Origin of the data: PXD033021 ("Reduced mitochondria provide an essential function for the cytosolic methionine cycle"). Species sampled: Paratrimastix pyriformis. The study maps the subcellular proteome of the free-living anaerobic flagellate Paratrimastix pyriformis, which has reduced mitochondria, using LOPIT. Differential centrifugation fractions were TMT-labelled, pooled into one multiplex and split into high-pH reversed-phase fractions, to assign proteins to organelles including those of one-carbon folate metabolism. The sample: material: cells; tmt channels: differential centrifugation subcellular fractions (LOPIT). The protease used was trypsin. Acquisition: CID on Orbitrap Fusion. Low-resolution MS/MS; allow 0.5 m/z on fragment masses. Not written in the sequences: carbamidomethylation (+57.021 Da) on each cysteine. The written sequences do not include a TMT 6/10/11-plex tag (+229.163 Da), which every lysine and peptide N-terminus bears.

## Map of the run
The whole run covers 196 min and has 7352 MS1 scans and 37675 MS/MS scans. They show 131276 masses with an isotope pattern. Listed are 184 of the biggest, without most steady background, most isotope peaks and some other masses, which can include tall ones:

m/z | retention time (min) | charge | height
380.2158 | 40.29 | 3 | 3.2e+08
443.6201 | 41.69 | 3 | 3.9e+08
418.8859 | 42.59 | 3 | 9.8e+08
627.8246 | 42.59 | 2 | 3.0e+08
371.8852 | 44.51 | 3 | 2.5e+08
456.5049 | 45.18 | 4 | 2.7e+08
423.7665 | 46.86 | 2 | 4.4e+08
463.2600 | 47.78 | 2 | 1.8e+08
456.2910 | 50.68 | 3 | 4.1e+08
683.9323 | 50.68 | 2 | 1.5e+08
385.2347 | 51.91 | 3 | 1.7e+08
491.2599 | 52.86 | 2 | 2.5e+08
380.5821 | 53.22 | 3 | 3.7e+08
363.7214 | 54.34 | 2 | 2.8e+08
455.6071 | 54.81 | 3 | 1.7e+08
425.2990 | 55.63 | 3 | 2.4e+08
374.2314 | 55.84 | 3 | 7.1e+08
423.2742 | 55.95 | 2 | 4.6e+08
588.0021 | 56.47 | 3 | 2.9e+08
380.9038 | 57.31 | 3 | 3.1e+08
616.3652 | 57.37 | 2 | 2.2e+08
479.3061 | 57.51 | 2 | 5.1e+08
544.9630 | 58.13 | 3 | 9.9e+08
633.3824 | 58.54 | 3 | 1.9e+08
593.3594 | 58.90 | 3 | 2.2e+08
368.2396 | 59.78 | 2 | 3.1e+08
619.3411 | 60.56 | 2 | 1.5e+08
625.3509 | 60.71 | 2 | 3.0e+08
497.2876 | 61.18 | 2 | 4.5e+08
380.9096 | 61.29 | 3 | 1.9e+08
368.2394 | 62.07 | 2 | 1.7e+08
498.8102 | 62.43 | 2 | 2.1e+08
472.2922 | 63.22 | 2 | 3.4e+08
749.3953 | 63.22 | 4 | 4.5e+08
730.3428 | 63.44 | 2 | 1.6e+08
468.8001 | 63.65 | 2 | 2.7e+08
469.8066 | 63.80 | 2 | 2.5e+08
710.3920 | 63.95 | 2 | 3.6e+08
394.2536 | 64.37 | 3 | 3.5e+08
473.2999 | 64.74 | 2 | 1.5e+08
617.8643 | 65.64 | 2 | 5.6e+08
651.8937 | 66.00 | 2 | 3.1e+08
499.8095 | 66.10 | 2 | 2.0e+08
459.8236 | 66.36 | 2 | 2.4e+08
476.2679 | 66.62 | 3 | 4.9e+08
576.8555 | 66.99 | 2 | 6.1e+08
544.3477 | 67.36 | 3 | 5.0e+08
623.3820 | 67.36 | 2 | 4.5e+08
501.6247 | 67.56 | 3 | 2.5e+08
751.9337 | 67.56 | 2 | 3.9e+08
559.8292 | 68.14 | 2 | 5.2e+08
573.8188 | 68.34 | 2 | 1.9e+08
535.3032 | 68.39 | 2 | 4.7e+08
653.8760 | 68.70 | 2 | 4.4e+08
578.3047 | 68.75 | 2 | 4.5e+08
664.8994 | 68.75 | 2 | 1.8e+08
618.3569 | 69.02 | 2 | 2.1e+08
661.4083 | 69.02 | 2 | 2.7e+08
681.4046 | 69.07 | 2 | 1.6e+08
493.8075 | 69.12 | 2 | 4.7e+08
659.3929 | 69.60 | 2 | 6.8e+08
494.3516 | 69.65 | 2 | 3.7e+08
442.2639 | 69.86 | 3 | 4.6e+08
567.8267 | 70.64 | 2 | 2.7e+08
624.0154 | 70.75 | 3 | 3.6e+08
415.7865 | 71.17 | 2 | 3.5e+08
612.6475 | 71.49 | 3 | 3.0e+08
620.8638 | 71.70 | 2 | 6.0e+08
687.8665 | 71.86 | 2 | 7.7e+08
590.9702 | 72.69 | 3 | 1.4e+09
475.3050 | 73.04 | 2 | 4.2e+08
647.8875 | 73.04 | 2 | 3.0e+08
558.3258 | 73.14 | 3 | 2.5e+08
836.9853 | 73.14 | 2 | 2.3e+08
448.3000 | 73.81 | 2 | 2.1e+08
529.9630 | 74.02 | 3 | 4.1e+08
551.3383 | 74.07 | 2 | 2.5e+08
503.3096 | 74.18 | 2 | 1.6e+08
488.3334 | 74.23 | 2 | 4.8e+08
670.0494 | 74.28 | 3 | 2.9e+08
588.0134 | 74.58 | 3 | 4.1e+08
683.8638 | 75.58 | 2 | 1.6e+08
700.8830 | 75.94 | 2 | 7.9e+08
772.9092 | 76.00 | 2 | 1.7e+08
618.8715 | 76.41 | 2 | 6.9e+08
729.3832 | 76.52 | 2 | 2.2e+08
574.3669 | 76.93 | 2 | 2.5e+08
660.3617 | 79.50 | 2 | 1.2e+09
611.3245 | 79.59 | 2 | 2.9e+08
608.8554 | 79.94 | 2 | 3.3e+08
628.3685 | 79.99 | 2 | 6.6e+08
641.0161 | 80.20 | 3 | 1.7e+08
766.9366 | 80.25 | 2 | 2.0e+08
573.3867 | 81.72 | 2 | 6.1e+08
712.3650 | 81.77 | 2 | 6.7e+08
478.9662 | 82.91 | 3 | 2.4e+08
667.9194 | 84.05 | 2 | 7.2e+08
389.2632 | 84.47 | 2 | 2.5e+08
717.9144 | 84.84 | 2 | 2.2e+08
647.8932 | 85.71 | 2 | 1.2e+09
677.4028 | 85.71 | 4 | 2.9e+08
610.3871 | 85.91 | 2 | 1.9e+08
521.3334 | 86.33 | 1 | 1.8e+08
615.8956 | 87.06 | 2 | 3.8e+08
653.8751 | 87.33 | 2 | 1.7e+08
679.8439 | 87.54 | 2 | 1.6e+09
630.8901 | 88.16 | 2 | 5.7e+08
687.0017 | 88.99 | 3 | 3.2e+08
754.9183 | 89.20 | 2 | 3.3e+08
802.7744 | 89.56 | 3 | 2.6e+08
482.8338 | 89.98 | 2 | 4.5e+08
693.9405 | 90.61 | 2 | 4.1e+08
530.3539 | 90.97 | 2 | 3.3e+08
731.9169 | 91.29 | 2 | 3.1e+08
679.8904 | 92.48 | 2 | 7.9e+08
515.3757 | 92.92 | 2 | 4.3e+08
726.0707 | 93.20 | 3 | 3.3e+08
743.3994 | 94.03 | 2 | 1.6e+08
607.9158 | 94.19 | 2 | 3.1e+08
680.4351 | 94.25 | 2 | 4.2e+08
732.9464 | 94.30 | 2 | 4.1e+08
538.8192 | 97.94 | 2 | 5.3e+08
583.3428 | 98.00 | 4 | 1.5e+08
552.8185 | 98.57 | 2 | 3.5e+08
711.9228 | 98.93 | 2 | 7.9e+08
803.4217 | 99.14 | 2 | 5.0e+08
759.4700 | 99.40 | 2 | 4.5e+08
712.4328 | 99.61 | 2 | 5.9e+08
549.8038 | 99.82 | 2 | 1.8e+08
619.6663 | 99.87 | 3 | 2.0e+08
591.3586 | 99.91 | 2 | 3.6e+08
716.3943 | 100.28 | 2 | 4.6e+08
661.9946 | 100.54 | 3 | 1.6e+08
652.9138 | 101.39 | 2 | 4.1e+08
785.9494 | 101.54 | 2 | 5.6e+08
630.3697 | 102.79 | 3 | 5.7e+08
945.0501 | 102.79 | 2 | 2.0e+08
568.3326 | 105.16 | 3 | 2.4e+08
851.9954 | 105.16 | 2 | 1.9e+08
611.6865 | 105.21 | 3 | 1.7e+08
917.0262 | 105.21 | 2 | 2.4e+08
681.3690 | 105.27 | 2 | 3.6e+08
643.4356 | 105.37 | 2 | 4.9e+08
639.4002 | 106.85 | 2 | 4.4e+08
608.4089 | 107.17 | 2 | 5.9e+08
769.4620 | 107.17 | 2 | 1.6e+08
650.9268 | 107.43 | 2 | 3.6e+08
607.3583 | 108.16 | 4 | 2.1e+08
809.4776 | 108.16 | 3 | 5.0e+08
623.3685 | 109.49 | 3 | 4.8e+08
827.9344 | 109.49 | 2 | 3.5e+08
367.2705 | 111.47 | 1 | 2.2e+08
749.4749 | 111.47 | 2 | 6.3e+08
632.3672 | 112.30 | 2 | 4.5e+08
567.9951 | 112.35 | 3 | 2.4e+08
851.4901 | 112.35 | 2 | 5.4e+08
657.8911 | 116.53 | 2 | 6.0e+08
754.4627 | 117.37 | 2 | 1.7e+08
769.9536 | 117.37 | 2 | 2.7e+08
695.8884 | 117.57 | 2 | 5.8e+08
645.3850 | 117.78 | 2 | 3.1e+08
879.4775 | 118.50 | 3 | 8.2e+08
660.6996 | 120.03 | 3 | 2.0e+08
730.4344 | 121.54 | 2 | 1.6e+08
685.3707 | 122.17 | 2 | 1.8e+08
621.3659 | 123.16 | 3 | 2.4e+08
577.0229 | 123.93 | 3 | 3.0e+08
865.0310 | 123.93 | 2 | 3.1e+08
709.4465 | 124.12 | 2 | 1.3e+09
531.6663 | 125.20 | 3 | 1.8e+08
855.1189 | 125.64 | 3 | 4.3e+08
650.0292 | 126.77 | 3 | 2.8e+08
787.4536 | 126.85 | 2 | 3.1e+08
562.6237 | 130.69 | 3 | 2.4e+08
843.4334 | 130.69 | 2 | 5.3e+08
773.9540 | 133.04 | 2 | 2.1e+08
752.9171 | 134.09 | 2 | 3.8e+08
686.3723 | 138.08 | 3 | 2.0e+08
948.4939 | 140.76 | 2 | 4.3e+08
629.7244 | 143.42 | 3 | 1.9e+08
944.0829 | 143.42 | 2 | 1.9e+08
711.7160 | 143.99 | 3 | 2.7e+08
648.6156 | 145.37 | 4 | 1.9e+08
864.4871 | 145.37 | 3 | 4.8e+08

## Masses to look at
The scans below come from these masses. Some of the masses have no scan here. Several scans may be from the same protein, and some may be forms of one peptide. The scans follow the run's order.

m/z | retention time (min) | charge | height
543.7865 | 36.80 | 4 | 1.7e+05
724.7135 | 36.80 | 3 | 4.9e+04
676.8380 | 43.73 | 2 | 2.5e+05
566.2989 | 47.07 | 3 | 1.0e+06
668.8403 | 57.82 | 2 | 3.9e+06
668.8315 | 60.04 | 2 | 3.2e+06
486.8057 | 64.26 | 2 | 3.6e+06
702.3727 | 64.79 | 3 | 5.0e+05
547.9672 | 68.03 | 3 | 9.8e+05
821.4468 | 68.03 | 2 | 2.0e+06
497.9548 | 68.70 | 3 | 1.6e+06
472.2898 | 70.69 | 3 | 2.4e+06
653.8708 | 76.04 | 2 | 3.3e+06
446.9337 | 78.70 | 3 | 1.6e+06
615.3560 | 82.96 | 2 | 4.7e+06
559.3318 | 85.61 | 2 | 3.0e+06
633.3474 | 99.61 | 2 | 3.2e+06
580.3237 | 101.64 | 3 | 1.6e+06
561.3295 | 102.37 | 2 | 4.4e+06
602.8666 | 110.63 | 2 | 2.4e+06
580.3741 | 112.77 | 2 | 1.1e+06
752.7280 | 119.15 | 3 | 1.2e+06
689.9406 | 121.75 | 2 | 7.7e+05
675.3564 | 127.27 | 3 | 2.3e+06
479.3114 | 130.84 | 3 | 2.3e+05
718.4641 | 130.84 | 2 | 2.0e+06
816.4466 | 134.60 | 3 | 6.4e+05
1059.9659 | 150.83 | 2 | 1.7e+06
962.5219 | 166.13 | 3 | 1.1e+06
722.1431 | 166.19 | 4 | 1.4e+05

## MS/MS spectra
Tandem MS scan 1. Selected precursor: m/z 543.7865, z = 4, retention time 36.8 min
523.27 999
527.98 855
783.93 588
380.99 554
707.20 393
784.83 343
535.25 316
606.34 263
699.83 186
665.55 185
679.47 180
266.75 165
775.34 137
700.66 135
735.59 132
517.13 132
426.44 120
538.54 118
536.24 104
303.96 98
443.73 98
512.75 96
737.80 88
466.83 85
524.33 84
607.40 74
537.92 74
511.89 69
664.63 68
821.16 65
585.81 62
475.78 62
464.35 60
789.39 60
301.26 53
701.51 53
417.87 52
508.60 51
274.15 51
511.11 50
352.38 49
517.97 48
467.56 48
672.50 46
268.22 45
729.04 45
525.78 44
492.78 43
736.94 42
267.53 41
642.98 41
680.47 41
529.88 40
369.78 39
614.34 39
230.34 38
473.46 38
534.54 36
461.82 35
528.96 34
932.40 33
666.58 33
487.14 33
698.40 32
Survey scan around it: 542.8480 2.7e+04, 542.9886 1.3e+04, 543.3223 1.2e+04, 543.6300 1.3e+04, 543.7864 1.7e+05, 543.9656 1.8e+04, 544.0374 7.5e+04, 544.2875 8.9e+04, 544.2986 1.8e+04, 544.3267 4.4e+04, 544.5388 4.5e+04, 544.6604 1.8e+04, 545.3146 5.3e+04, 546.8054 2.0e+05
Hits:
- SM[+15.9949]AAPAGGNHTGDVEKR, confident, 99%
Source protein: Uncharacterized protein (PAPYR_8117, A0ABQ8UGT9)
Ions assigned: 266.75 (y2^2); 380.99 (y4^2); 464.35 (b2); 523.27 (y13^3); 535.25 (b3); 536.24 (b3 iso1); 585.81 (y8^2); 606.34 (b4); 607.40 (b4 iso1); 642.98 (y9^2); 699.83 (y11^2); 707.20 (b13^2); 735.59 (y12^2); 783.93 (y13^2); 932.40 (y6)

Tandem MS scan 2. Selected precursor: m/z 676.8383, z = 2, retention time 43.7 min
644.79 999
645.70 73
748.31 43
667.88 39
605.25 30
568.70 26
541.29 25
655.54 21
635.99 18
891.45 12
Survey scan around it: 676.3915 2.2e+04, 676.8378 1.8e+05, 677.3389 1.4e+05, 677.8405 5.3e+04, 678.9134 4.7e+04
Hits:
- M[+15.9949]LDNTAASER, tentative, 60%
Source protein: Uncharacterized protein (PAPYR_8117, A0ABQ8UGT9), if the peptide is right
Ions assigned: 605.25 (b3); 667.88 (prec-18^2); 748.31 (y7); 891.45 (b6)

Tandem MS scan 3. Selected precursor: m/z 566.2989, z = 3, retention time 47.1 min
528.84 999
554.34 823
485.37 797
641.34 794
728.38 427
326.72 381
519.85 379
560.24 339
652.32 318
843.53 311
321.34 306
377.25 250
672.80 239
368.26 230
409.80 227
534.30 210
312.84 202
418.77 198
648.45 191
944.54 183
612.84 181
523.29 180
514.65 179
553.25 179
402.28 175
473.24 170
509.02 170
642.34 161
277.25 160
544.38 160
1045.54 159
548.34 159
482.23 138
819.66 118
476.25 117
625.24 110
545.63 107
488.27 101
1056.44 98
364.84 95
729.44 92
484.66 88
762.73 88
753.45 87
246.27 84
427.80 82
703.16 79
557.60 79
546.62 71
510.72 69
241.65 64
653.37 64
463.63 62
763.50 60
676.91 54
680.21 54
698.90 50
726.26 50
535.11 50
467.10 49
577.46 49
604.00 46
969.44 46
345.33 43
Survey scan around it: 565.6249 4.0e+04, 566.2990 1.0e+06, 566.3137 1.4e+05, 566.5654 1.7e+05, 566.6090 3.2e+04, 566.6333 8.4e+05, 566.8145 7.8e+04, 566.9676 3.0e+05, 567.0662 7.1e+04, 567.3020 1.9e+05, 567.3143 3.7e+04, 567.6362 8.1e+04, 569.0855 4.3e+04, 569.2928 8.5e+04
Hits:
- DHAVTTDSPAAGVAR, confident, 99%
Source protein: HECT E3 ubiquitin ligase (PAPYR_1323, A0ABQ8UTH5)
Ions assigned: 241.65 (b2^2); 246.27 (y2); 277.25 (b3^2); 321.34 (y7^2); 326.72 (b4^2); 364.84 (y8^2); 377.25 (b5^2); 402.28 (y4); 427.80 (b6^2); 473.24 (y5); 476.25 (b7-18^2); 482.23 (b2); 485.37 (b7^2); 519.85 (b8-18^2); 523.29 (y11^2); 528.84 (b8^2); 544.38 (y6); 553.25 (b3); 560.24 (prec-18^3); 577.46 (b9^2); 604.00 (b10-18^2); 612.84 (b10^2); 641.34 (y7); 642.34 (y7 iso1); 648.45 (b11^2); 652.32 (b4); 653.37 (b4 iso1); 726.26 (b13^2); 728.38 (y8); 729.44 (y8 iso1); 753.45 (b5); 843.53 (y9); 944.54 (y10); 969.44 (b7); 1045.54 (y11); 1056.44 (b8)

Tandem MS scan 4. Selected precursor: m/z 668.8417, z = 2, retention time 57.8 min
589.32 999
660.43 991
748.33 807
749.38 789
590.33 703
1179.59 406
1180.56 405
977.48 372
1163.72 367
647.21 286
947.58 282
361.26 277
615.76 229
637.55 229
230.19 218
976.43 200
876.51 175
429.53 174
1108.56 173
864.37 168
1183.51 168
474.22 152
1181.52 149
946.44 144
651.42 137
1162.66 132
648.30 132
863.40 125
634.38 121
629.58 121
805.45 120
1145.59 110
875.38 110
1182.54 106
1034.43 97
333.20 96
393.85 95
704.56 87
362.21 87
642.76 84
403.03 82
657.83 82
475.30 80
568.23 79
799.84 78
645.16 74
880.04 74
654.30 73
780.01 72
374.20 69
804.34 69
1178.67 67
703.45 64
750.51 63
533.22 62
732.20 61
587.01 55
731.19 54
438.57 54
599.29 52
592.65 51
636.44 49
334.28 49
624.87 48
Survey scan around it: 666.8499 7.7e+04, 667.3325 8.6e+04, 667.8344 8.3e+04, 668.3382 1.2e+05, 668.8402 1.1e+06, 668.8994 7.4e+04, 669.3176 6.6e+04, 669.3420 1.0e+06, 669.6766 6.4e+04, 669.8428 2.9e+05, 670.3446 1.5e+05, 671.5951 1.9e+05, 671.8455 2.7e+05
Hits:
- MLDNTAASER, confident, 99%
Source protein: Uncharacterized protein (PAPYR_8117, A0ABQ8UGT9)
Ions assigned: 333.20 (a1); 361.26 (b1); 362.21 (b1 iso1); 374.20 (y3-17); 474.22 (b2); 533.22 (y5); 589.32 (b3); 634.38 (y6); 703.45 (b4); 748.33 (y7); 804.34 (b5); 863.40 (y8); 875.38 (b6); 946.44 (b7); 976.43 (y9); 1145.59 (b9-17); 1162.66 (b9)

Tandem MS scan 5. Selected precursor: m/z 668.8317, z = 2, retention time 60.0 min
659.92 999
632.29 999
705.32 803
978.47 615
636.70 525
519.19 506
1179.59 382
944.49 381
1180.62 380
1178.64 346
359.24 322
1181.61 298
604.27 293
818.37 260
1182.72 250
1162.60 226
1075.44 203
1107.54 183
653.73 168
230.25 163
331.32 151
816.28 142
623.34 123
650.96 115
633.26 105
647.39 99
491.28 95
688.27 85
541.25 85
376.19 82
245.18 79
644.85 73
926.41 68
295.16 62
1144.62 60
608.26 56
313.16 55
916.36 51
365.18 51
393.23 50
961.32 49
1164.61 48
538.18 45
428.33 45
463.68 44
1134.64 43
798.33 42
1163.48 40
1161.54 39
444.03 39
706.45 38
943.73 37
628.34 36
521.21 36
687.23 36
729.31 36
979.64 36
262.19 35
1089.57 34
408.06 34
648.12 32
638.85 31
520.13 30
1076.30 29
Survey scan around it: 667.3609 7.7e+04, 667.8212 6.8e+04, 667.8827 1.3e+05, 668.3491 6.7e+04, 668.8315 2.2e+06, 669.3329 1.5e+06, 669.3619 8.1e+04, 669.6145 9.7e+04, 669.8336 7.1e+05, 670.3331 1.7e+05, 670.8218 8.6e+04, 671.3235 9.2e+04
Hits:
- ECLPSQMSR, confident, 99%
Source protein: 2-phosphoglycerate kinase (PAPYR_7519, A0ABQ8UCX0)
Ions assigned: 245.18 (y2-17); 262.19 (y2); 331.32 (a1); 359.24 (b1); 376.19 (y3-17); 393.23 (y3); 491.28 (a2); 519.19 (b2); 520.13 (b2 iso1); 521.21 (y4); 604.27 (a3); 608.26 (y5); 632.29 (b3); 633.26 (b3 iso1); 659.92 (prec-18^2); 687.23 (y6-18); 688.27 (y6-17); 705.32 (y6); 706.45 (y6 iso1); 729.31 (b4); 798.33 (b5-18); 816.28 (b5); 818.37 (y7); 926.41 (b6-18); 944.49 (b6); 961.32 (y8-17); 978.47 (y8); 979.64 (y8 iso1); 1075.44 (b7); 1076.30 (b7 iso1); 1144.62 (b8-18); 1162.60 (b8); 1163.48 (b8 iso1)

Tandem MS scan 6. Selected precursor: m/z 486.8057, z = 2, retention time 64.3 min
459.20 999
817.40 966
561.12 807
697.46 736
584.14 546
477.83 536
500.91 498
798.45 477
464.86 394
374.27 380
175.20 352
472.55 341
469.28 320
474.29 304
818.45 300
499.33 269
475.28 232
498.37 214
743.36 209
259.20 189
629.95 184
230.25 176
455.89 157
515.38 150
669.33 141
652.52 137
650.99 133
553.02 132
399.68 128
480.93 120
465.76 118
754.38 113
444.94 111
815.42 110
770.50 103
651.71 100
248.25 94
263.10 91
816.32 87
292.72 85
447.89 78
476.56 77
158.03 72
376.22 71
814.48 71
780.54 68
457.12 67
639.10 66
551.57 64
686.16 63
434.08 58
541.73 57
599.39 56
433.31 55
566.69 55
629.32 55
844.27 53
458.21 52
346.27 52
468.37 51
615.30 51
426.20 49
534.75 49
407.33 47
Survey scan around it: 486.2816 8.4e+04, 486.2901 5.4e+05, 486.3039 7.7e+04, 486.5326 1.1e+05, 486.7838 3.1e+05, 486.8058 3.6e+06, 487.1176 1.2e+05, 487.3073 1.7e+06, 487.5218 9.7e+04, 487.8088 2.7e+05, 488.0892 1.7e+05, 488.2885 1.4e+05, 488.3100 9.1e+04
Hits:
- GSLPLTR, leaning, 70%
Source protein: HECT E3 ubiquitin ligase (PAPYR_1323, A0ABQ8UTH5), if the peptide is right
Ions assigned: 158.03 (y1-17); 175.20 (y1); 259.20 (a1 or y2-17); 346.27 (a2); 374.27 (b2); 459.20 (a3); 468.37 (y4-18); 469.28 (b3-18); 477.83 (prec-18^2); 599.39 (y5); 669.33 (y6-17 or a5); 697.46 (b5); 780.54 (b6-18); 798.45 (b6)

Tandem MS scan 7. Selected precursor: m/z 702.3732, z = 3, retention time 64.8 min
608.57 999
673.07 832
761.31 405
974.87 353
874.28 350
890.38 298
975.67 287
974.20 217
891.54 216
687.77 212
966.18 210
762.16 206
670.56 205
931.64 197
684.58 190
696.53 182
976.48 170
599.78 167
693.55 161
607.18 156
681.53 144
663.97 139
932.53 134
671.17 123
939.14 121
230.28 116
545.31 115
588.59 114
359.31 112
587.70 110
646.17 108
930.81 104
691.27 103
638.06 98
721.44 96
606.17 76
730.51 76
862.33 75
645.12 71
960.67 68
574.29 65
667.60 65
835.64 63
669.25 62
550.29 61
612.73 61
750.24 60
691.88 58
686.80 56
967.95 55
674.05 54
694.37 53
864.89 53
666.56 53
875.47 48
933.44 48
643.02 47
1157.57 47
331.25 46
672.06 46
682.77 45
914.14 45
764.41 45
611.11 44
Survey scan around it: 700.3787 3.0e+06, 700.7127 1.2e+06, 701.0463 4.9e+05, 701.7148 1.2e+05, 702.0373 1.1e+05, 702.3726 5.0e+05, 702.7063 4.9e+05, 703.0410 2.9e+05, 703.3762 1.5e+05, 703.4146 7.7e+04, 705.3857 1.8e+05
Hits:
- EWTDEQRPINGSSK, confident, 99%
Source protein: 2-phosphoglycerate kinase (PAPYR_7519, A0ABQ8UCX0)
Ions assigned: 331.25 (a1); 359.31 (b1 or y1-17); 545.31 (b2); 550.29 (y3); 587.70 (b7^2); 607.18 (y4); 608.57 (y9^2); 646.17 (b3); 663.97 (y10-18^2); 673.07 (y10^2); 696.53 (prec-18^3); 721.44 (y5); 730.51 (y11^2); 761.31 (b4); 762.16 (b4 iso1); 874.28 (y13^2); 890.38 (b5); 891.54 (b5 iso1); 931.64 (y7); 932.53 (y7 iso1)

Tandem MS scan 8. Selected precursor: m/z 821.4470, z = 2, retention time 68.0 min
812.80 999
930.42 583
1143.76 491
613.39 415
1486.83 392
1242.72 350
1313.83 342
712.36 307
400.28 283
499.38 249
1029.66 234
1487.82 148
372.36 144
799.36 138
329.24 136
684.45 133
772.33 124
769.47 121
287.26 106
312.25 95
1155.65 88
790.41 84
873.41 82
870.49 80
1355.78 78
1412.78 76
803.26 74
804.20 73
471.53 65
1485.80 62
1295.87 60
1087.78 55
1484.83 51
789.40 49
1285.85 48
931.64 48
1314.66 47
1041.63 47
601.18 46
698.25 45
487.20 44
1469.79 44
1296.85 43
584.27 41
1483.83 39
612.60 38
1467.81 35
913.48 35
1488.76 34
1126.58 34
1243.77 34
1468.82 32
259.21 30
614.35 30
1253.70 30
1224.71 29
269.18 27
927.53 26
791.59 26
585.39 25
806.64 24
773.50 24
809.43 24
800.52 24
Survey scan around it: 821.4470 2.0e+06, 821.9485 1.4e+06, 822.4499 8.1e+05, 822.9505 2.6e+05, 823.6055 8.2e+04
Hits:
- GLVNVGTGNNSAPGR, confident, 99%
Source protein: HECT E3 ubiquitin ligase (PAPYR_1323, A0ABQ8UTH5)
Ions assigned: 259.21 (a1); 287.26 (b1); 312.25 (y3-17); 329.24 (y3); 372.36 (a2); 400.28 (y4 or b2); 471.53 (a3); 487.20 (y5); 499.38 (b3); 584.27 (y6-17); 613.39 (b4); 614.35 (b4 iso1); 684.45 (a5); 712.36 (b5); 769.47 (b6); 772.33 (y8); 773.50 (y8 iso1); 812.80 (prec-18^2); 870.49 (b7); 873.41 (y9); 913.48 (y10-17); 927.53 (b8); 930.42 (y10); 1029.66 (y11); 1041.63 (b9); 1126.58 (y12-17); 1143.76 (y12); 1155.65 (b10); 1242.72 (y13 or b11); 1295.87 (b12-18); 1313.83 (b12); 1314.66 (b12 iso1); 1355.78 (y14); 1467.81 (b14); 1468.82 (b14 iso1)

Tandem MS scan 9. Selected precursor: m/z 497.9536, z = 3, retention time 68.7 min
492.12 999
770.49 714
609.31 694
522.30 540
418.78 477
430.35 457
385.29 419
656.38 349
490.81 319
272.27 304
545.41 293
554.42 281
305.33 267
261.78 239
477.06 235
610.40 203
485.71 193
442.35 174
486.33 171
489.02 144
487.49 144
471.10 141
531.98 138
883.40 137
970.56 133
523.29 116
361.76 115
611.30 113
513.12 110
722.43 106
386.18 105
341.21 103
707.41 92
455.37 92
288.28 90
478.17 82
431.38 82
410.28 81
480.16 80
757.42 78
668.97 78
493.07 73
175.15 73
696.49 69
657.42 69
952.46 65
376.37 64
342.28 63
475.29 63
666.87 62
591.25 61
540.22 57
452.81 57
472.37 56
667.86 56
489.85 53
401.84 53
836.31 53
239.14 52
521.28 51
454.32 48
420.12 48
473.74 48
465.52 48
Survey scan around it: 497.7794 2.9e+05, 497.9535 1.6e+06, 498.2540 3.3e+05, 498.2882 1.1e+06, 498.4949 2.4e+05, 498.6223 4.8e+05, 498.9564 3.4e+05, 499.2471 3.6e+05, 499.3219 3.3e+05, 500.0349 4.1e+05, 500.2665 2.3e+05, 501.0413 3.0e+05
Hits:
- TVPENLSHIPR, confident, 99%
Source protein: Deoxyadenosine kinase (PAPYR_3257, A0ABQ8UN59)
Ions assigned: 175.15 (y1); 261.78 (y4^2); 272.27 (y2); 305.33 (y5^2); 361.76 (y6^2); 385.29 (y3); 386.18 (y3 iso1); 418.78 (y7^2); 430.35 (b2); 431.38 (b2 iso1); 442.35 (b6^2); 485.71 (b7^2); 492.12 (prec-18^3); 522.30 (y4); 523.29 (y4 iso1); 531.98 (y9^2); 545.41 (b8-18^2); 554.42 (b8^2); 609.31 (y5); 610.40 (y5 iso1); 656.38 (b4); 657.42 (b4 iso1); 722.43 (y6); 770.49 (b5); 883.40 (b6); 970.56 (b7)

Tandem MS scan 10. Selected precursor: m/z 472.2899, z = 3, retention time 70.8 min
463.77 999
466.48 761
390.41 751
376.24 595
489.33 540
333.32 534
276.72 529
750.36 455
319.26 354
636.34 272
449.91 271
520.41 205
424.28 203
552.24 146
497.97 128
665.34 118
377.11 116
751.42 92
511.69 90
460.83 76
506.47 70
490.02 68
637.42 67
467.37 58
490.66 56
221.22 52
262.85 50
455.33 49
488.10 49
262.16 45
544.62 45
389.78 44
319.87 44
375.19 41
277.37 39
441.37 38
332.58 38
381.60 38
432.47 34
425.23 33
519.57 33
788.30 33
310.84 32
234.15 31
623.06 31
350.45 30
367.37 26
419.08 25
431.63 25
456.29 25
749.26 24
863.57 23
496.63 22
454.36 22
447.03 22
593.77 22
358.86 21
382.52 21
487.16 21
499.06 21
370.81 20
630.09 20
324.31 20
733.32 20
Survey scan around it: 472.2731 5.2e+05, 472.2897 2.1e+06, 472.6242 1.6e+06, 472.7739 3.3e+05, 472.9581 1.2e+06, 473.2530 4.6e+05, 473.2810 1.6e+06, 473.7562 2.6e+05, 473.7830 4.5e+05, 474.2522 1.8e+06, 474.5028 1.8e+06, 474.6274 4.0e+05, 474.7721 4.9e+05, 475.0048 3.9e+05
Hits:
- GHQINFLK, confident, 99%
Source protein: HECT E3 ubiquitin ligase (PAPYR_1323, A0ABQ8UTH5)
Ions assigned: 276.72 (b3^2); 333.32 (b4^2); 376.24 (y1); 377.11 (y1 iso1); 390.41 (b5^2); 424.28 (b2); 425.23 (b2 iso1); 463.77 (b6^2); 466.48 (prec-18^3); 489.33 (y2); 511.69 (b7-18^2 or b7-17^2); 520.41 (b7^2); 552.24 (b3); 636.34 (y3); 637.42 (y3 iso1); 665.34 (b4); 750.36 (y4); 751.42 (y4 iso1); 863.57 (y5)

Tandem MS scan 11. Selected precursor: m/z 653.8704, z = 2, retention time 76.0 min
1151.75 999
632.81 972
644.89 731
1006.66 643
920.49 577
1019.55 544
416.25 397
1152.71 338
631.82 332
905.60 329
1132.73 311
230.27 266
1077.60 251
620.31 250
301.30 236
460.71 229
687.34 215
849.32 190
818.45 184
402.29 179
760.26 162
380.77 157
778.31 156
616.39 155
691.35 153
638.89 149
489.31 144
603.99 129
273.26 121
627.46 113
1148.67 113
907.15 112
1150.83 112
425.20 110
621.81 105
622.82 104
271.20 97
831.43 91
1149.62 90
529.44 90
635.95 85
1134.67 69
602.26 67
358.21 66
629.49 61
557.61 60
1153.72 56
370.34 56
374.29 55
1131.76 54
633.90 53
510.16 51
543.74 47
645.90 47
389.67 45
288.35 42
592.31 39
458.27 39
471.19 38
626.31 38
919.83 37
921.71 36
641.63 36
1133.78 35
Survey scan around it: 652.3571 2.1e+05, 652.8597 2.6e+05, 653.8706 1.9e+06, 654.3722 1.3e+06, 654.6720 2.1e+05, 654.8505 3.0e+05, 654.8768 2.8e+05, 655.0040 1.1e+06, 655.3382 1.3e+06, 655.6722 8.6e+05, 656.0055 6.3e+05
Hits:
- ATSMASAAVLR, confident, 99%
Source protein: HECT E3 ubiquitin ligase (PAPYR_1323, A0ABQ8UTH5)
Ions assigned: 271.20 (y2-17); 273.26 (a1); 288.35 (y2); 301.30 (b1); 370.34 (y3-17); 374.29 (a2); 402.29 (b2); 458.27 (y4); 471.19 (b3-18); 489.31 (b3); 529.44 (y5); 592.31 (a4); 602.26 (b4-18); 616.39 (y6); 620.31 (b4); 644.89 (prec-18^2); 687.34 (y7); 691.35 (b5); 760.26 (b6-18); 778.31 (b6); 818.45 (y8); 831.43 (b7-18); 849.32 (b7); 905.60 (y9); 920.49 (b8); 1006.66 (y10); 1019.55 (b9); 1132.73 (b10); 1133.78 (b10 iso1)

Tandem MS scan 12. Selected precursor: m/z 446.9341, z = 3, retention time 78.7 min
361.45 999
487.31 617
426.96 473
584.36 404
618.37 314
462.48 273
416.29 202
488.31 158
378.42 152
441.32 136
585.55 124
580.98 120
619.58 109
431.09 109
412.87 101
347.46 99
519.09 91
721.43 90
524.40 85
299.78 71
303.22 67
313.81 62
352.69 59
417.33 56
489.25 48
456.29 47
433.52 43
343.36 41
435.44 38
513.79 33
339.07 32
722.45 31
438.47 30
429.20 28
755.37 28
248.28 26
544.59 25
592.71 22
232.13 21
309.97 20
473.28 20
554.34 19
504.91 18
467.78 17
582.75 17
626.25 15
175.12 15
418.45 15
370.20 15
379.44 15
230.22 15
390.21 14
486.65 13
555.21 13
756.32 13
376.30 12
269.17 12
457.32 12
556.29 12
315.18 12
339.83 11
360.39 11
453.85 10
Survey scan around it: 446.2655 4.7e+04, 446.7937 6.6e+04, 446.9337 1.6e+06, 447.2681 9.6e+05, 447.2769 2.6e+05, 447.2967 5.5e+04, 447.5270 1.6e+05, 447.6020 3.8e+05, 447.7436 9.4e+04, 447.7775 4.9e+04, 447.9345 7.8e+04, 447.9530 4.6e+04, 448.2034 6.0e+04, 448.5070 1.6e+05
Hits:
- LLQHMALAGR, confident, 99%
Source protein: HECT E3 ubiquitin ligase (PAPYR_1323, A0ABQ8UTH5)
Ions assigned: 232.13 (y2); 303.22 (y3); 343.36 (b1); 361.45 (b4^2); 378.42 (y7^2); 416.29 (y4); 417.33 (y4 iso1); 426.96 (b5^2); 441.32 (prec-18^3); 456.29 (b2); 457.32 (b2 iso1); 462.48 (b6^2); 487.31 (y5); 488.31 (y5 iso1); 519.09 (b7^2); 584.36 (b3); 585.55 (b3 iso1); 618.37 (y6); 721.43 (b4); 722.45 (b4 iso1); 755.37 (y7); 756.32 (y7 iso1)

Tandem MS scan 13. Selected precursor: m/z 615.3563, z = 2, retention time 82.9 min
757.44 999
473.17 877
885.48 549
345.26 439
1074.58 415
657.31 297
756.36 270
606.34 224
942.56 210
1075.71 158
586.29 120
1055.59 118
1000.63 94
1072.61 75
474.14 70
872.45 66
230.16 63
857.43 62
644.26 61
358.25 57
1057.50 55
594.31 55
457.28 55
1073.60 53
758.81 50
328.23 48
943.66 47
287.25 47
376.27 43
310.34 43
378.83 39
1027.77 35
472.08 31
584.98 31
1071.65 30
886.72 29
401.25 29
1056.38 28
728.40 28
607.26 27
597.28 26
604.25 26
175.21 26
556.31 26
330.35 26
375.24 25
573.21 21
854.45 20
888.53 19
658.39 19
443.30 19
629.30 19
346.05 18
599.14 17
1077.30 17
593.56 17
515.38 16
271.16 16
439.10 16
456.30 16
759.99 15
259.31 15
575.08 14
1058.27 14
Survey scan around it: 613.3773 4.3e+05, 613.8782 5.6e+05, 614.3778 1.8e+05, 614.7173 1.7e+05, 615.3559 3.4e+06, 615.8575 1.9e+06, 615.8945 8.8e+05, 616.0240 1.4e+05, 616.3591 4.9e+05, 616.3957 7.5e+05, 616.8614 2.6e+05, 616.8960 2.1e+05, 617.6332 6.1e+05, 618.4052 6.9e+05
Hits:
- GADLAVEGLR, confident, 99%
Source protein: HECT E3 ubiquitin ligase (PAPYR_1323, A0ABQ8UTH5)
Ions assigned: 175.21 (y1); 328.23 (y3-17); 330.35 (a2); 345.26 (y3); 358.25 (b2); 457.28 (y4-17); 473.17 (b3); 556.31 (y5-17); 573.21 (y5); 586.29 (b4); 606.34 (prec-18^2); 644.26 (y6); 657.31 (b5); 658.39 (b5 iso1); 728.40 (a6); 756.36 (b6); 757.44 (y7); 854.45 (y8-18); 857.43 (a7); 872.45 (y8); 885.48 (b7); 942.56 (b8); 943.66 (b8 iso1); 1055.59 (b9)

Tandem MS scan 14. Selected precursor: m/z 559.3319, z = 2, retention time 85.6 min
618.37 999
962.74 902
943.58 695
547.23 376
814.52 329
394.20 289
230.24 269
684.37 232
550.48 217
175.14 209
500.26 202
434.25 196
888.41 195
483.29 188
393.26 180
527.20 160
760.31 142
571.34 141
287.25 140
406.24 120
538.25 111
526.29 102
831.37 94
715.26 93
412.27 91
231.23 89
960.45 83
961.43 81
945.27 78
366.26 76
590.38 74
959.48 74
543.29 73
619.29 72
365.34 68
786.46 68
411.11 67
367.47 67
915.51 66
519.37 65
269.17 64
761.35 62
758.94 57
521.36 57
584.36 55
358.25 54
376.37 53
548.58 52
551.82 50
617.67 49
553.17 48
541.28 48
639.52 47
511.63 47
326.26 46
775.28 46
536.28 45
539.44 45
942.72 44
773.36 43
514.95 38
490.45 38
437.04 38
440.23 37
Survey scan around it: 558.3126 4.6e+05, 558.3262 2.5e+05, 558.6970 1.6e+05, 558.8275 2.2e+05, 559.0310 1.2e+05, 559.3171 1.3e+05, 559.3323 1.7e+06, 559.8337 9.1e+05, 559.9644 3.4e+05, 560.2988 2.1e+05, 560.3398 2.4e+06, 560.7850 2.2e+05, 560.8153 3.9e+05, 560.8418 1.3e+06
Hits:
- GFLAPVER, confident, 99%
Source protein: HECT E3 ubiquitin ligase (PAPYR_1323, A0ABQ8UTH5)
Ions assigned: 175.14 (y1); 287.25 (b1); 406.24 (a2); 434.25 (b2); 483.29 (y4-17); 500.26 (y4); 519.37 (a3); 547.23 (b3); 550.48 (prec-18^2); 571.34 (y5); 590.38 (a4); 618.37 (b4); 619.29 (b4 iso1); 684.37 (y6); 786.46 (a6); 814.52 (b6); 831.37 (y7); 915.51 (a7); 943.58 (b7)

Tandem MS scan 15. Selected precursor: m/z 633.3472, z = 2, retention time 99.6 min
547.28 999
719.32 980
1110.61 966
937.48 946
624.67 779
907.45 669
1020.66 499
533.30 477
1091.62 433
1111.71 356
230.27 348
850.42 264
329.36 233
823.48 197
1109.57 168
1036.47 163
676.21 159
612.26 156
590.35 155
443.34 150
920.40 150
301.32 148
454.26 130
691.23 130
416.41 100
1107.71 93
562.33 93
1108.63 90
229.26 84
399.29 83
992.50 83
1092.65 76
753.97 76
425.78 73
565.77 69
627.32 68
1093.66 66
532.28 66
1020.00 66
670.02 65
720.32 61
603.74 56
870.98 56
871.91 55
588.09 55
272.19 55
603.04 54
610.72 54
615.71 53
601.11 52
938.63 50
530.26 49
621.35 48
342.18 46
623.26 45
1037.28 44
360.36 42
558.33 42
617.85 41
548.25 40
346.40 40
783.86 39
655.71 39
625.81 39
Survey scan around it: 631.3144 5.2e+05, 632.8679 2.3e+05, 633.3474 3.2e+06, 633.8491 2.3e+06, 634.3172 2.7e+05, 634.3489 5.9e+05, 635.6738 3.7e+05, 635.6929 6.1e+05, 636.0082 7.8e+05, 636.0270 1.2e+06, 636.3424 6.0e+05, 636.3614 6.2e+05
Hits:
- VNFEMGLAR, confident, 99%
Source protein: HECT E3 ubiquitin ligase (PAPYR_1323, A0ABQ8UTH5)
Ions assigned: 301.32 (a1); 329.36 (b1); 342.18 (y3-17); 399.29 (y4-17); 416.41 (y4); 443.34 (b2); 530.26 (y5-17); 547.28 (y5); 548.25 (y5 iso1); 562.33 (a3); 590.35 (b3); 624.67 (prec-18^2); 719.32 (b4); 720.32 (b4 iso1); 823.48 (y7); 850.42 (b5); 907.45 (b6); 920.40 (y8-17); 937.48 (y8); 938.63 (y8 iso1); 1020.66 (b7); 1091.62 (b8); 1092.65 (b8 iso1)

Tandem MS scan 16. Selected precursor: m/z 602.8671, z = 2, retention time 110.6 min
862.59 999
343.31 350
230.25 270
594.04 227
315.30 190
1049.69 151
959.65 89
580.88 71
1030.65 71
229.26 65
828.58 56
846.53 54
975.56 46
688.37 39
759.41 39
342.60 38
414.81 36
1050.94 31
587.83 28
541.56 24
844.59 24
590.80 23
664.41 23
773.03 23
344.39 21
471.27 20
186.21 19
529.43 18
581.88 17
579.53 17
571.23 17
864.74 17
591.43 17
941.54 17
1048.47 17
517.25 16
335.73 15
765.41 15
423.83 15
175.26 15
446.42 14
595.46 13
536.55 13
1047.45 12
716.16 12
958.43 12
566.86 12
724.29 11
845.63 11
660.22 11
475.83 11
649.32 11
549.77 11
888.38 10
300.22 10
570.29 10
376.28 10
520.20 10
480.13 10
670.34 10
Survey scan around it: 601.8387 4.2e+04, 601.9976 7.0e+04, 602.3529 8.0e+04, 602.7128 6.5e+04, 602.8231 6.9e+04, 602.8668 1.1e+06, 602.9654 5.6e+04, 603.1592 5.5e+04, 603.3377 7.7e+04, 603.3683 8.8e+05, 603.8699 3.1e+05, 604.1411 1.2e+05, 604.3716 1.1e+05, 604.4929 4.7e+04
Hits:
- LPTFASLAR, confident, 99%
Source protein: HECT E3 ubiquitin ligase (PAPYR_1323, A0ABQ8UTH5)
Ions assigned: 229.26 (y2-17); 315.30 (a1); 343.31 (b1); 541.56 (b3); 594.04 (prec-18^2); 664.41 (y6); 688.37 (b4); 759.41 (b5); 828.58 (b6-18); 844.59 (y8-18); 845.63 (y8-18 iso1); 846.53 (b6); 862.59 (y8); 959.65 (b7); 1030.65 (b8)

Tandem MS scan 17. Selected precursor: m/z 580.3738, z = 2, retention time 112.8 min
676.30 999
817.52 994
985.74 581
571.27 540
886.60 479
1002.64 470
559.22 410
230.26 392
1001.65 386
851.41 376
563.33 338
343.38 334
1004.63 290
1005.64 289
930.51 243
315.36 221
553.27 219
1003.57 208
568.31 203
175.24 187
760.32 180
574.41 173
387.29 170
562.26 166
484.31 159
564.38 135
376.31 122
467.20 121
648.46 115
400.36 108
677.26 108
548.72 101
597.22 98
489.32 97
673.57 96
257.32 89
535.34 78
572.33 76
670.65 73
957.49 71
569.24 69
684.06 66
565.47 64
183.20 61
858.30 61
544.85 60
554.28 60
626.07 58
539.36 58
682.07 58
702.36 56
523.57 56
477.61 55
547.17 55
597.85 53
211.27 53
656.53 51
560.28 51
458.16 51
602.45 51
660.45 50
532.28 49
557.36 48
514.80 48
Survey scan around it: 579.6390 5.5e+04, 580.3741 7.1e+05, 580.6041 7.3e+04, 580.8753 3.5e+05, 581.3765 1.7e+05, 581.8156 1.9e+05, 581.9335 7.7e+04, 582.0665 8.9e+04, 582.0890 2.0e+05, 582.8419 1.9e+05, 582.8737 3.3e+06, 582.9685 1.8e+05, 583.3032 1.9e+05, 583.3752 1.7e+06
Hits:
- LGYLPIVR, confident, 99%
Source protein: 2-phosphoglycerate kinase (PAPYR_7519, A0ABQ8UCX0)
Ions assigned: 175.24 (y1); 257.32 (y2-17); 315.36 (a1); 343.38 (b1); 387.29 (y3); 400.36 (b2); 484.31 (y4); 535.34 (a3); 563.33 (b3); 564.38 (b3 iso1); 571.27 (prec-18^2); 597.22 (y5); 648.46 (a4); 676.30 (b4); 677.26 (b4 iso1); 760.32 (y6); 817.52 (y7); 886.60 (b6); 985.74 (b7)

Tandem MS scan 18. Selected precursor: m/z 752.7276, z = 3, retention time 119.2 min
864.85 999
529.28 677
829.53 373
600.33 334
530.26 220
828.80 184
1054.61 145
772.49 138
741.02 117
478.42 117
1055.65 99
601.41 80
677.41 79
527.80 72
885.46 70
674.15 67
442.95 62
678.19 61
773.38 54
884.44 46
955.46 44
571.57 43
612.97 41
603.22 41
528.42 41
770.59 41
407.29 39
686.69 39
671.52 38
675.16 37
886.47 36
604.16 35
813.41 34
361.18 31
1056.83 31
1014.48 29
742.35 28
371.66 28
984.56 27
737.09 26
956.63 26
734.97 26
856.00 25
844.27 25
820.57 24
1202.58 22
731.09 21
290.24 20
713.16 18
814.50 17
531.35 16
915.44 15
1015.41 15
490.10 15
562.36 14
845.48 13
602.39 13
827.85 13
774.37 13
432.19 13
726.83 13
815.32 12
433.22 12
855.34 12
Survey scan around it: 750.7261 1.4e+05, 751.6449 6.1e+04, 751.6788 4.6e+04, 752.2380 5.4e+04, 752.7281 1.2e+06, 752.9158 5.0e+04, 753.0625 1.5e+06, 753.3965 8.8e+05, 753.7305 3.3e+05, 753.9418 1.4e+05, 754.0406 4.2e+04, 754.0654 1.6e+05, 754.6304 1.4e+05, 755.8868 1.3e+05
Hits:
- DAALAAAAAVSTEDGLAPAADR, confident, 99%
Source protein: HECT E3 ubiquitin ligase (PAPYR_1323, A0ABQ8UTH5)
Ions assigned: 290.24 (y2); 361.18 (y3); 432.19 (y4); 478.42 (b9^2); 529.28 (y5); 530.26 (y5 iso1); 600.33 (y6 or b4); 612.97 (b12-18^2); 671.52 (b5); 677.41 (b13-18^2); 734.97 (b14-18^2); 742.35 (b6); 772.49 (b15^2); 813.41 (b7); 814.50 (b7 iso1); 828.80 (y18^2 or b16^2); 864.85 (b17^2); 884.44 (b8); 955.46 (b9); 1014.48 (y10); 1015.41 (y10 iso1); 1054.61 (b10); 1055.65 (b10 iso1); 1202.58 (y12)

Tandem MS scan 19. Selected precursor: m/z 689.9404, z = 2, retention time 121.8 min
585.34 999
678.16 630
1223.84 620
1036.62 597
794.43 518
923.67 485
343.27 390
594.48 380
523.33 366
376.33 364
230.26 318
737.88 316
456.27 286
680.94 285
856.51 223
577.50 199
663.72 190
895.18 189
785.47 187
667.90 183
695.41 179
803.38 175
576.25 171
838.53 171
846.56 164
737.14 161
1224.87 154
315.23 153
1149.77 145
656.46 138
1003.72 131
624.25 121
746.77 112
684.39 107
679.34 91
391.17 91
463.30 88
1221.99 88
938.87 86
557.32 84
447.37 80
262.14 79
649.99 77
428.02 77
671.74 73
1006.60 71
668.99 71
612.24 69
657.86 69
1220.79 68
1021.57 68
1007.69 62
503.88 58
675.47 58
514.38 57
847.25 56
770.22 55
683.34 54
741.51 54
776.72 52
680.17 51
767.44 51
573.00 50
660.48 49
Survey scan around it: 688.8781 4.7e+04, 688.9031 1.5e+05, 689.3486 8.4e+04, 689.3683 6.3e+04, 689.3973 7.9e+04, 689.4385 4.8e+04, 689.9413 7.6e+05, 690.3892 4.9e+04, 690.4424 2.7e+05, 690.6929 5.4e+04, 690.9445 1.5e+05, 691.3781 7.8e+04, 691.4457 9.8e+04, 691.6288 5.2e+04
Hits:
- LLEVTAFK, confident, 99%
Source protein: HECT E3 ubiquitin ligase (PAPYR_1323, A0ABQ8UTH5)
Ions assigned: 315.23 (a1); 343.27 (b1); 376.33 (y1); 456.27 (b2); 523.33 (y2); 557.32 (a3); 585.34 (b3); 594.48 (y3); 656.46 (a4); 680.94 (prec-18^2); 684.39 (b4); 695.41 (y4); 767.44 (b5-18); 785.47 (b5); 794.43 (y5); 838.53 (b6-18); 856.51 (b6); 923.67 (y6); 1003.72 (b7); 1036.62 (y7)

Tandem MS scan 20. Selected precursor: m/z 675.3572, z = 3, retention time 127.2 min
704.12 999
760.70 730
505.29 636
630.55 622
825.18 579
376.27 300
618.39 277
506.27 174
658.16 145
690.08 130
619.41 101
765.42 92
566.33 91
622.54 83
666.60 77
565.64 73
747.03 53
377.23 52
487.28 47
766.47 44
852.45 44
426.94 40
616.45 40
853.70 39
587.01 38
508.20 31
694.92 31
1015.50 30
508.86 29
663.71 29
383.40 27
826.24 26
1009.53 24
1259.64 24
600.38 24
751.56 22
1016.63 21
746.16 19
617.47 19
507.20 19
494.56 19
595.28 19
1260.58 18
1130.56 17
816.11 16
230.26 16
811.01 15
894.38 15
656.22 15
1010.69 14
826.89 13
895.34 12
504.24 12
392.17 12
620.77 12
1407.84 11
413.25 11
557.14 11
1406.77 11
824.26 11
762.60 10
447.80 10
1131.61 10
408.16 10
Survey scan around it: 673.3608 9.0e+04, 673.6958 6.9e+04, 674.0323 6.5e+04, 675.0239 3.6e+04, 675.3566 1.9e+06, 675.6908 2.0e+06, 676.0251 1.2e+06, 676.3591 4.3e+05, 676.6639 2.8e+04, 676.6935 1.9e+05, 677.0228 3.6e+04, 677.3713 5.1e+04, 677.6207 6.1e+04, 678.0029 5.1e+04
Hits:
- HLDAWYDEFLEK, confident, 99%
Source protein: GYF domain-containing protein (PAPYR_3876, A0ABQ8ULS8)
Ions assigned: 376.27 (y1); 377.23 (y1 iso1); 383.40 (y4^2); 426.94 (b5^2); 487.28 (y2-18); 505.29 (y2); 506.27 (y2 iso1); 508.20 (b6^2); 565.64 (b7^2); 587.01 (y7^2); 600.38 (y3-18); 618.39 (y3); 619.41 (y3 iso1); 630.55 (b8^2); 694.92 (b9-18^2); 704.12 (b9^2); 751.56 (b10-18^2); 760.70 (b10^2); 765.42 (y4); 766.47 (y4 iso1); 825.18 (b11^2); 852.45 (b5); 1009.53 (y6); 1010.69 (y6 iso1); 1015.50 (b6); 1016.63 (b6 iso1); 1130.56 (b7); 1131.61 (b7 iso1); 1259.64 (b8); 1260.58 (b8 iso1)

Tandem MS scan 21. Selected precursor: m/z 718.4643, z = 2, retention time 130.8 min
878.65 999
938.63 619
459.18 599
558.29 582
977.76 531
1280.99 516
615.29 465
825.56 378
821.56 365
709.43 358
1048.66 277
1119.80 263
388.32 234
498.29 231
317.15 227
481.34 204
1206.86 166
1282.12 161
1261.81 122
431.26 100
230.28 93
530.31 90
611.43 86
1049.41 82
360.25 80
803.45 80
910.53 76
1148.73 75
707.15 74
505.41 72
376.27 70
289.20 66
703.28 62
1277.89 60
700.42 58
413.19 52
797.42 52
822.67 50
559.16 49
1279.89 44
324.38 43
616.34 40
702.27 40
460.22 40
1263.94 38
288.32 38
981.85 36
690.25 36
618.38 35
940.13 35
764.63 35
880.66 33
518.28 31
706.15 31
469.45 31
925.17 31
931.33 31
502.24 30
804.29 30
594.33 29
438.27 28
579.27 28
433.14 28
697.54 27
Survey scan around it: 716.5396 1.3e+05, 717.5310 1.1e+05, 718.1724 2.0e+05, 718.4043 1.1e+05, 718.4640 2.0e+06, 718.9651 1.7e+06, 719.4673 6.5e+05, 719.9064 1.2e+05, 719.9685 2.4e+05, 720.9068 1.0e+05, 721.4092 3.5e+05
Hits:
- SAAVGPLLPLLR, confident, 99%
Source protein: HECT E3 ubiquitin ligase (PAPYR_1323, A0ABQ8UTH5)
Ions assigned: 288.32 (y2); 289.20 (a1); 317.15 (b1); 360.25 (a2); 388.32 (b2); 431.26 (a3); 459.18 (b3); 460.22 (b3 iso1); 481.34 (y4-17); 498.29 (y4); 530.31 (a4); 558.29 (b4); 559.16 (b4 iso1); 594.33 (y5-17); 611.43 (y5); 615.29 (b5); 616.34 (b5 iso1); 709.43 (prec-18^2); 821.56 (y7); 822.67 (y7 iso1); 825.56 (b7); 878.65 (y8); 938.63 (b8); 977.76 (y9); 1048.66 (y10); 1119.80 (y11); 1148.73 (b10); 1261.81 (b11)

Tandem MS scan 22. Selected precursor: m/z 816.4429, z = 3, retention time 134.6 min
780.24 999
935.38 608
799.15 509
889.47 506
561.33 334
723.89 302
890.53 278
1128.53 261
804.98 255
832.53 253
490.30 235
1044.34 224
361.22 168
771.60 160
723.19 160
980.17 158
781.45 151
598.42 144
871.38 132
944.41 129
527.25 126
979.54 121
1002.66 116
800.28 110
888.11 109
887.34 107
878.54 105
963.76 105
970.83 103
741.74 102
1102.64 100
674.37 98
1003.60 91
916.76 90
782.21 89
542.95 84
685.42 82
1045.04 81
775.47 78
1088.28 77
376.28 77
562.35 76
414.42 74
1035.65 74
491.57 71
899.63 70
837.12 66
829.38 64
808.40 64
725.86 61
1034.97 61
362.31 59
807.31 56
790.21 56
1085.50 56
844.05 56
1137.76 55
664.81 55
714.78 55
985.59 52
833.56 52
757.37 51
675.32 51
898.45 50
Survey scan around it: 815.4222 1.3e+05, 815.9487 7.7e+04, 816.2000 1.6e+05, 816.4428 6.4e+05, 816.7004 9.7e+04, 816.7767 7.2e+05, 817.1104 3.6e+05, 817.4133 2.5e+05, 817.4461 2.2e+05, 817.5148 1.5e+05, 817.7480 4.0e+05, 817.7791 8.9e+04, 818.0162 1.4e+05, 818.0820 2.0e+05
Hits:
- ALLASGSSWSQQLGGTIAESVR, confident, 99%
Source protein: HECT E3 ubiquitin ligase (PAPYR_1323, A0ABQ8UTH5)
Ions assigned: 361.22 (y3); 362.31 (y3 iso1); 414.42 (b2); 490.30 (y4); 527.25 (b3); 561.33 (y5); 562.35 (y5 iso1); 598.42 (b4); 674.37 (y6); 675.32 (y6 iso1); 685.42 (b5); 775.47 (y7); 780.24 (b13^2); 808.40 (b14^2); 829.38 (b7); 832.53 (y8); 833.56 (y8 iso1); 837.12 (b15^2); 878.54 (b16-18^2); 887.34 (b16^2); 889.47 (y9); 890.53 (y9 iso1); 898.45 (b8-18); 979.54 (b18^2); 985.59 (y10-17); 1002.66 (y10); 1003.60 (y10 iso1); 1044.34 (b19^2); 1102.64 (b9)

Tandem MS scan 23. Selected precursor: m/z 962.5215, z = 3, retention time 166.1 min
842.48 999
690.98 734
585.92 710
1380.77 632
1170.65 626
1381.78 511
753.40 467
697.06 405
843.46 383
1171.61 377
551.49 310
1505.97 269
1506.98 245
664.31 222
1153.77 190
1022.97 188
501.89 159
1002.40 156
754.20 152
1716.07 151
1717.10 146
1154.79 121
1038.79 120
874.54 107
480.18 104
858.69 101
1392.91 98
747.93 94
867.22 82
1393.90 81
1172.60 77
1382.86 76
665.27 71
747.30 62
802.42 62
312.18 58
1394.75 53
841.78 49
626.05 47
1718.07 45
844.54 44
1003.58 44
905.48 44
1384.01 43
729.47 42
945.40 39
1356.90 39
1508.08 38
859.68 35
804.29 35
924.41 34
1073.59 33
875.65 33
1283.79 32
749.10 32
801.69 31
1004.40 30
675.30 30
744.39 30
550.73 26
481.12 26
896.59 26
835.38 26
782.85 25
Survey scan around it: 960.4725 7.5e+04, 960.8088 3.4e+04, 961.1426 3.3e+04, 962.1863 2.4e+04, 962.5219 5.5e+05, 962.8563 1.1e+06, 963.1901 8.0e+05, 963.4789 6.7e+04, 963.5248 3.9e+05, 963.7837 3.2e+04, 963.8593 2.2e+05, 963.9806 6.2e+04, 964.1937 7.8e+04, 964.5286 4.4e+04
Hits:
- DLTLGIPVDPAALPIPAPTEDDAAGAR, confident, 99%
Source protein: HECT E3 ubiquitin ligase (PAPYR_1323, A0ABQ8UTH5)
Ions assigned: 501.89 (y10^2); 585.92 (y12^2); 675.30 (y7); 690.98 (y14^2); 697.06 (b12^2); 729.47 (b5); 753.40 (b13^2); 782.85 (y16^2); 804.29 (y8); 842.48 (b6); 843.46 (b6 iso1); 858.69 (b15^2 or y18-17^2); 867.22 (y18^2); 905.48 (y9); 924.41 (y19^2); 1002.40 (y10); 1003.58 (y10 iso1); 1022.97 (y21^2); 1038.79 (b8); 1073.59 (y11); 1153.77 (b9); 1154.79 (b9 iso1); 1170.65 (y12); 1171.61 (y12 iso1); 1283.79 (y13); 1380.77 (y14); 1381.78 (y14 iso1); 1392.91 (b12); 1393.90 (b12 iso1); 1505.97 (b13); 1506.98 (b13 iso1); 1716.07 (b15); 1717.10 (b15 iso1)

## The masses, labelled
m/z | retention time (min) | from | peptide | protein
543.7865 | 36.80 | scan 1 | SM[+15.9949]AAPAGGNHTGDVEKR | Uncharacterized protein (A0ABQ8UGT9)
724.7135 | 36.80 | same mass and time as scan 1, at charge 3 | SM[+15.9949]AAPAGGNHTGDVEKR | Uncharacterized protein (A0ABQ8UGT9)
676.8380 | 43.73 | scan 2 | M[+15.9949]LDNTAASER (uncertain) | Uncharacterized protein (A0ABQ8UGT9), if the peptide is right
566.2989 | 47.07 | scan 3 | DHAVTTDSPAAGVAR | HECT E3 ubiquitin ligase (A0ABQ8UTH5)
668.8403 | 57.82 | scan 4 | MLDNTAASER | Uncharacterized protein (A0ABQ8UGT9)
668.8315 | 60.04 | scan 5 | ECLPSQMSR | 2-phosphoglycerate kinase (A0ABQ8UCX0)
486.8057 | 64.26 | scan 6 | GSLPLTR (uncertain) | HECT E3 ubiquitin ligase (A0ABQ8UTH5), if the peptide is right
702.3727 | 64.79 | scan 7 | EWTDEQRPINGSSK | 2-phosphoglycerate kinase (A0ABQ8UCX0)
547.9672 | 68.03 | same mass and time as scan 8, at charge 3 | GLVNVGTGNNSAPGR | HECT E3 ubiquitin ligase (A0ABQ8UTH5)
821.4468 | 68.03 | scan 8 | GLVNVGTGNNSAPGR | HECT E3 ubiquitin ligase (A0ABQ8UTH5)
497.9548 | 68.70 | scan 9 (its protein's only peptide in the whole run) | TVPENLSHIPR | Deoxyadenosine kinase (A0ABQ8UN59) (rests on one peptide)
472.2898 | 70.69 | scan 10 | GHQINFLK | HECT E3 ubiquitin ligase (A0ABQ8UTH5)
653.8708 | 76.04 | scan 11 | ATSMASAAVLR | HECT E3 ubiquitin ligase (A0ABQ8UTH5)
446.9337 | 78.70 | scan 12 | LLQHMALAGR | HECT E3 ubiquitin ligase (A0ABQ8UTH5)
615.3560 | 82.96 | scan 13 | GADLAVEGLR | HECT E3 ubiquitin ligase (A0ABQ8UTH5)
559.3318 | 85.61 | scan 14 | GFLAPVER | HECT E3 ubiquitin ligase (A0ABQ8UTH5)
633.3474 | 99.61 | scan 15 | VNFEMGLAR | HECT E3 ubiquitin ligase (A0ABQ8UTH5)
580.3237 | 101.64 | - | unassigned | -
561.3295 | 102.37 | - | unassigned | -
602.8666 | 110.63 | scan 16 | LPTFASLAR | HECT E3 ubiquitin ligase (A0ABQ8UTH5)
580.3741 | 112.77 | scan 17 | LGYLPIVR | 2-phosphoglycerate kinase (A0ABQ8UCX0)
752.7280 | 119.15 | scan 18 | DAALAAAAAVSTEDGLAPAADR | HECT E3 ubiquitin ligase (A0ABQ8UTH5)
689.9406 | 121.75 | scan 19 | LLEVTAFK | HECT E3 ubiquitin ligase (A0ABQ8UTH5)
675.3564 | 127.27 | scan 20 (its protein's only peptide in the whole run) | HLDAWYDEFLEK | GYF domain-containing protein (A0ABQ8ULS8) (rests on one peptide)
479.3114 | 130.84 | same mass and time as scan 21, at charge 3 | SAAVGPLLPLLR | HECT E3 ubiquitin ligase (A0ABQ8UTH5)
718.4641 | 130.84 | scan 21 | SAAVGPLLPLLR | HECT E3 ubiquitin ligase (A0ABQ8UTH5)
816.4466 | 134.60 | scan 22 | ALLASGSSWSQQLGGTIAESVR | HECT E3 ubiquitin ligase (A0ABQ8UTH5)
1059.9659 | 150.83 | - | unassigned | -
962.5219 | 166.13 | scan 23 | DLTLGIPVDPAALPIPAPTEDDAAGAR | HECT E3 ubiquitin ligase (A0ABQ8UTH5)
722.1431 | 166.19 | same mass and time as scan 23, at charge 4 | DLTLGIPVDPAALPIPAPTEDDAAGAR | HECT E3 ubiquitin ligase (A0ABQ8UTH5)

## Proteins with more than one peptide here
- Scans 1 and 4: 2 peptides of Uncharacterized protein (PAPYR_8117, A0ABQ8UGT9). These scans cover residues 1-10 and 316-332 of its 574 residues. Scan 2 may belong here too.
- Scans 3, 8, 10, 11, 12, 13, 14, 15, 16, 18, 19, 21, 22 and 23: 14 peptides of HECT E3 ubiquitin ligase (PAPYR_1323, A0ABQ8UTH5). These scans cover residues 185-201, 283-297, 539-546, 1255-1263, 1555-1564, 1642-1663, 2072-2098, 2107-2139, 2217-2226, 2598-2609, 2972-2986 and 3113-3120 of its 5162 residues. Scan 6 may belong here too.
- Scans 5, 7 and 17: 3 peptides of 2-phosphoglycerate kinase (PAPYR_7519, A0ABQ8UCX0). These scans cover residues 49-57, 177-184 and 206-219 of its 1113 residues.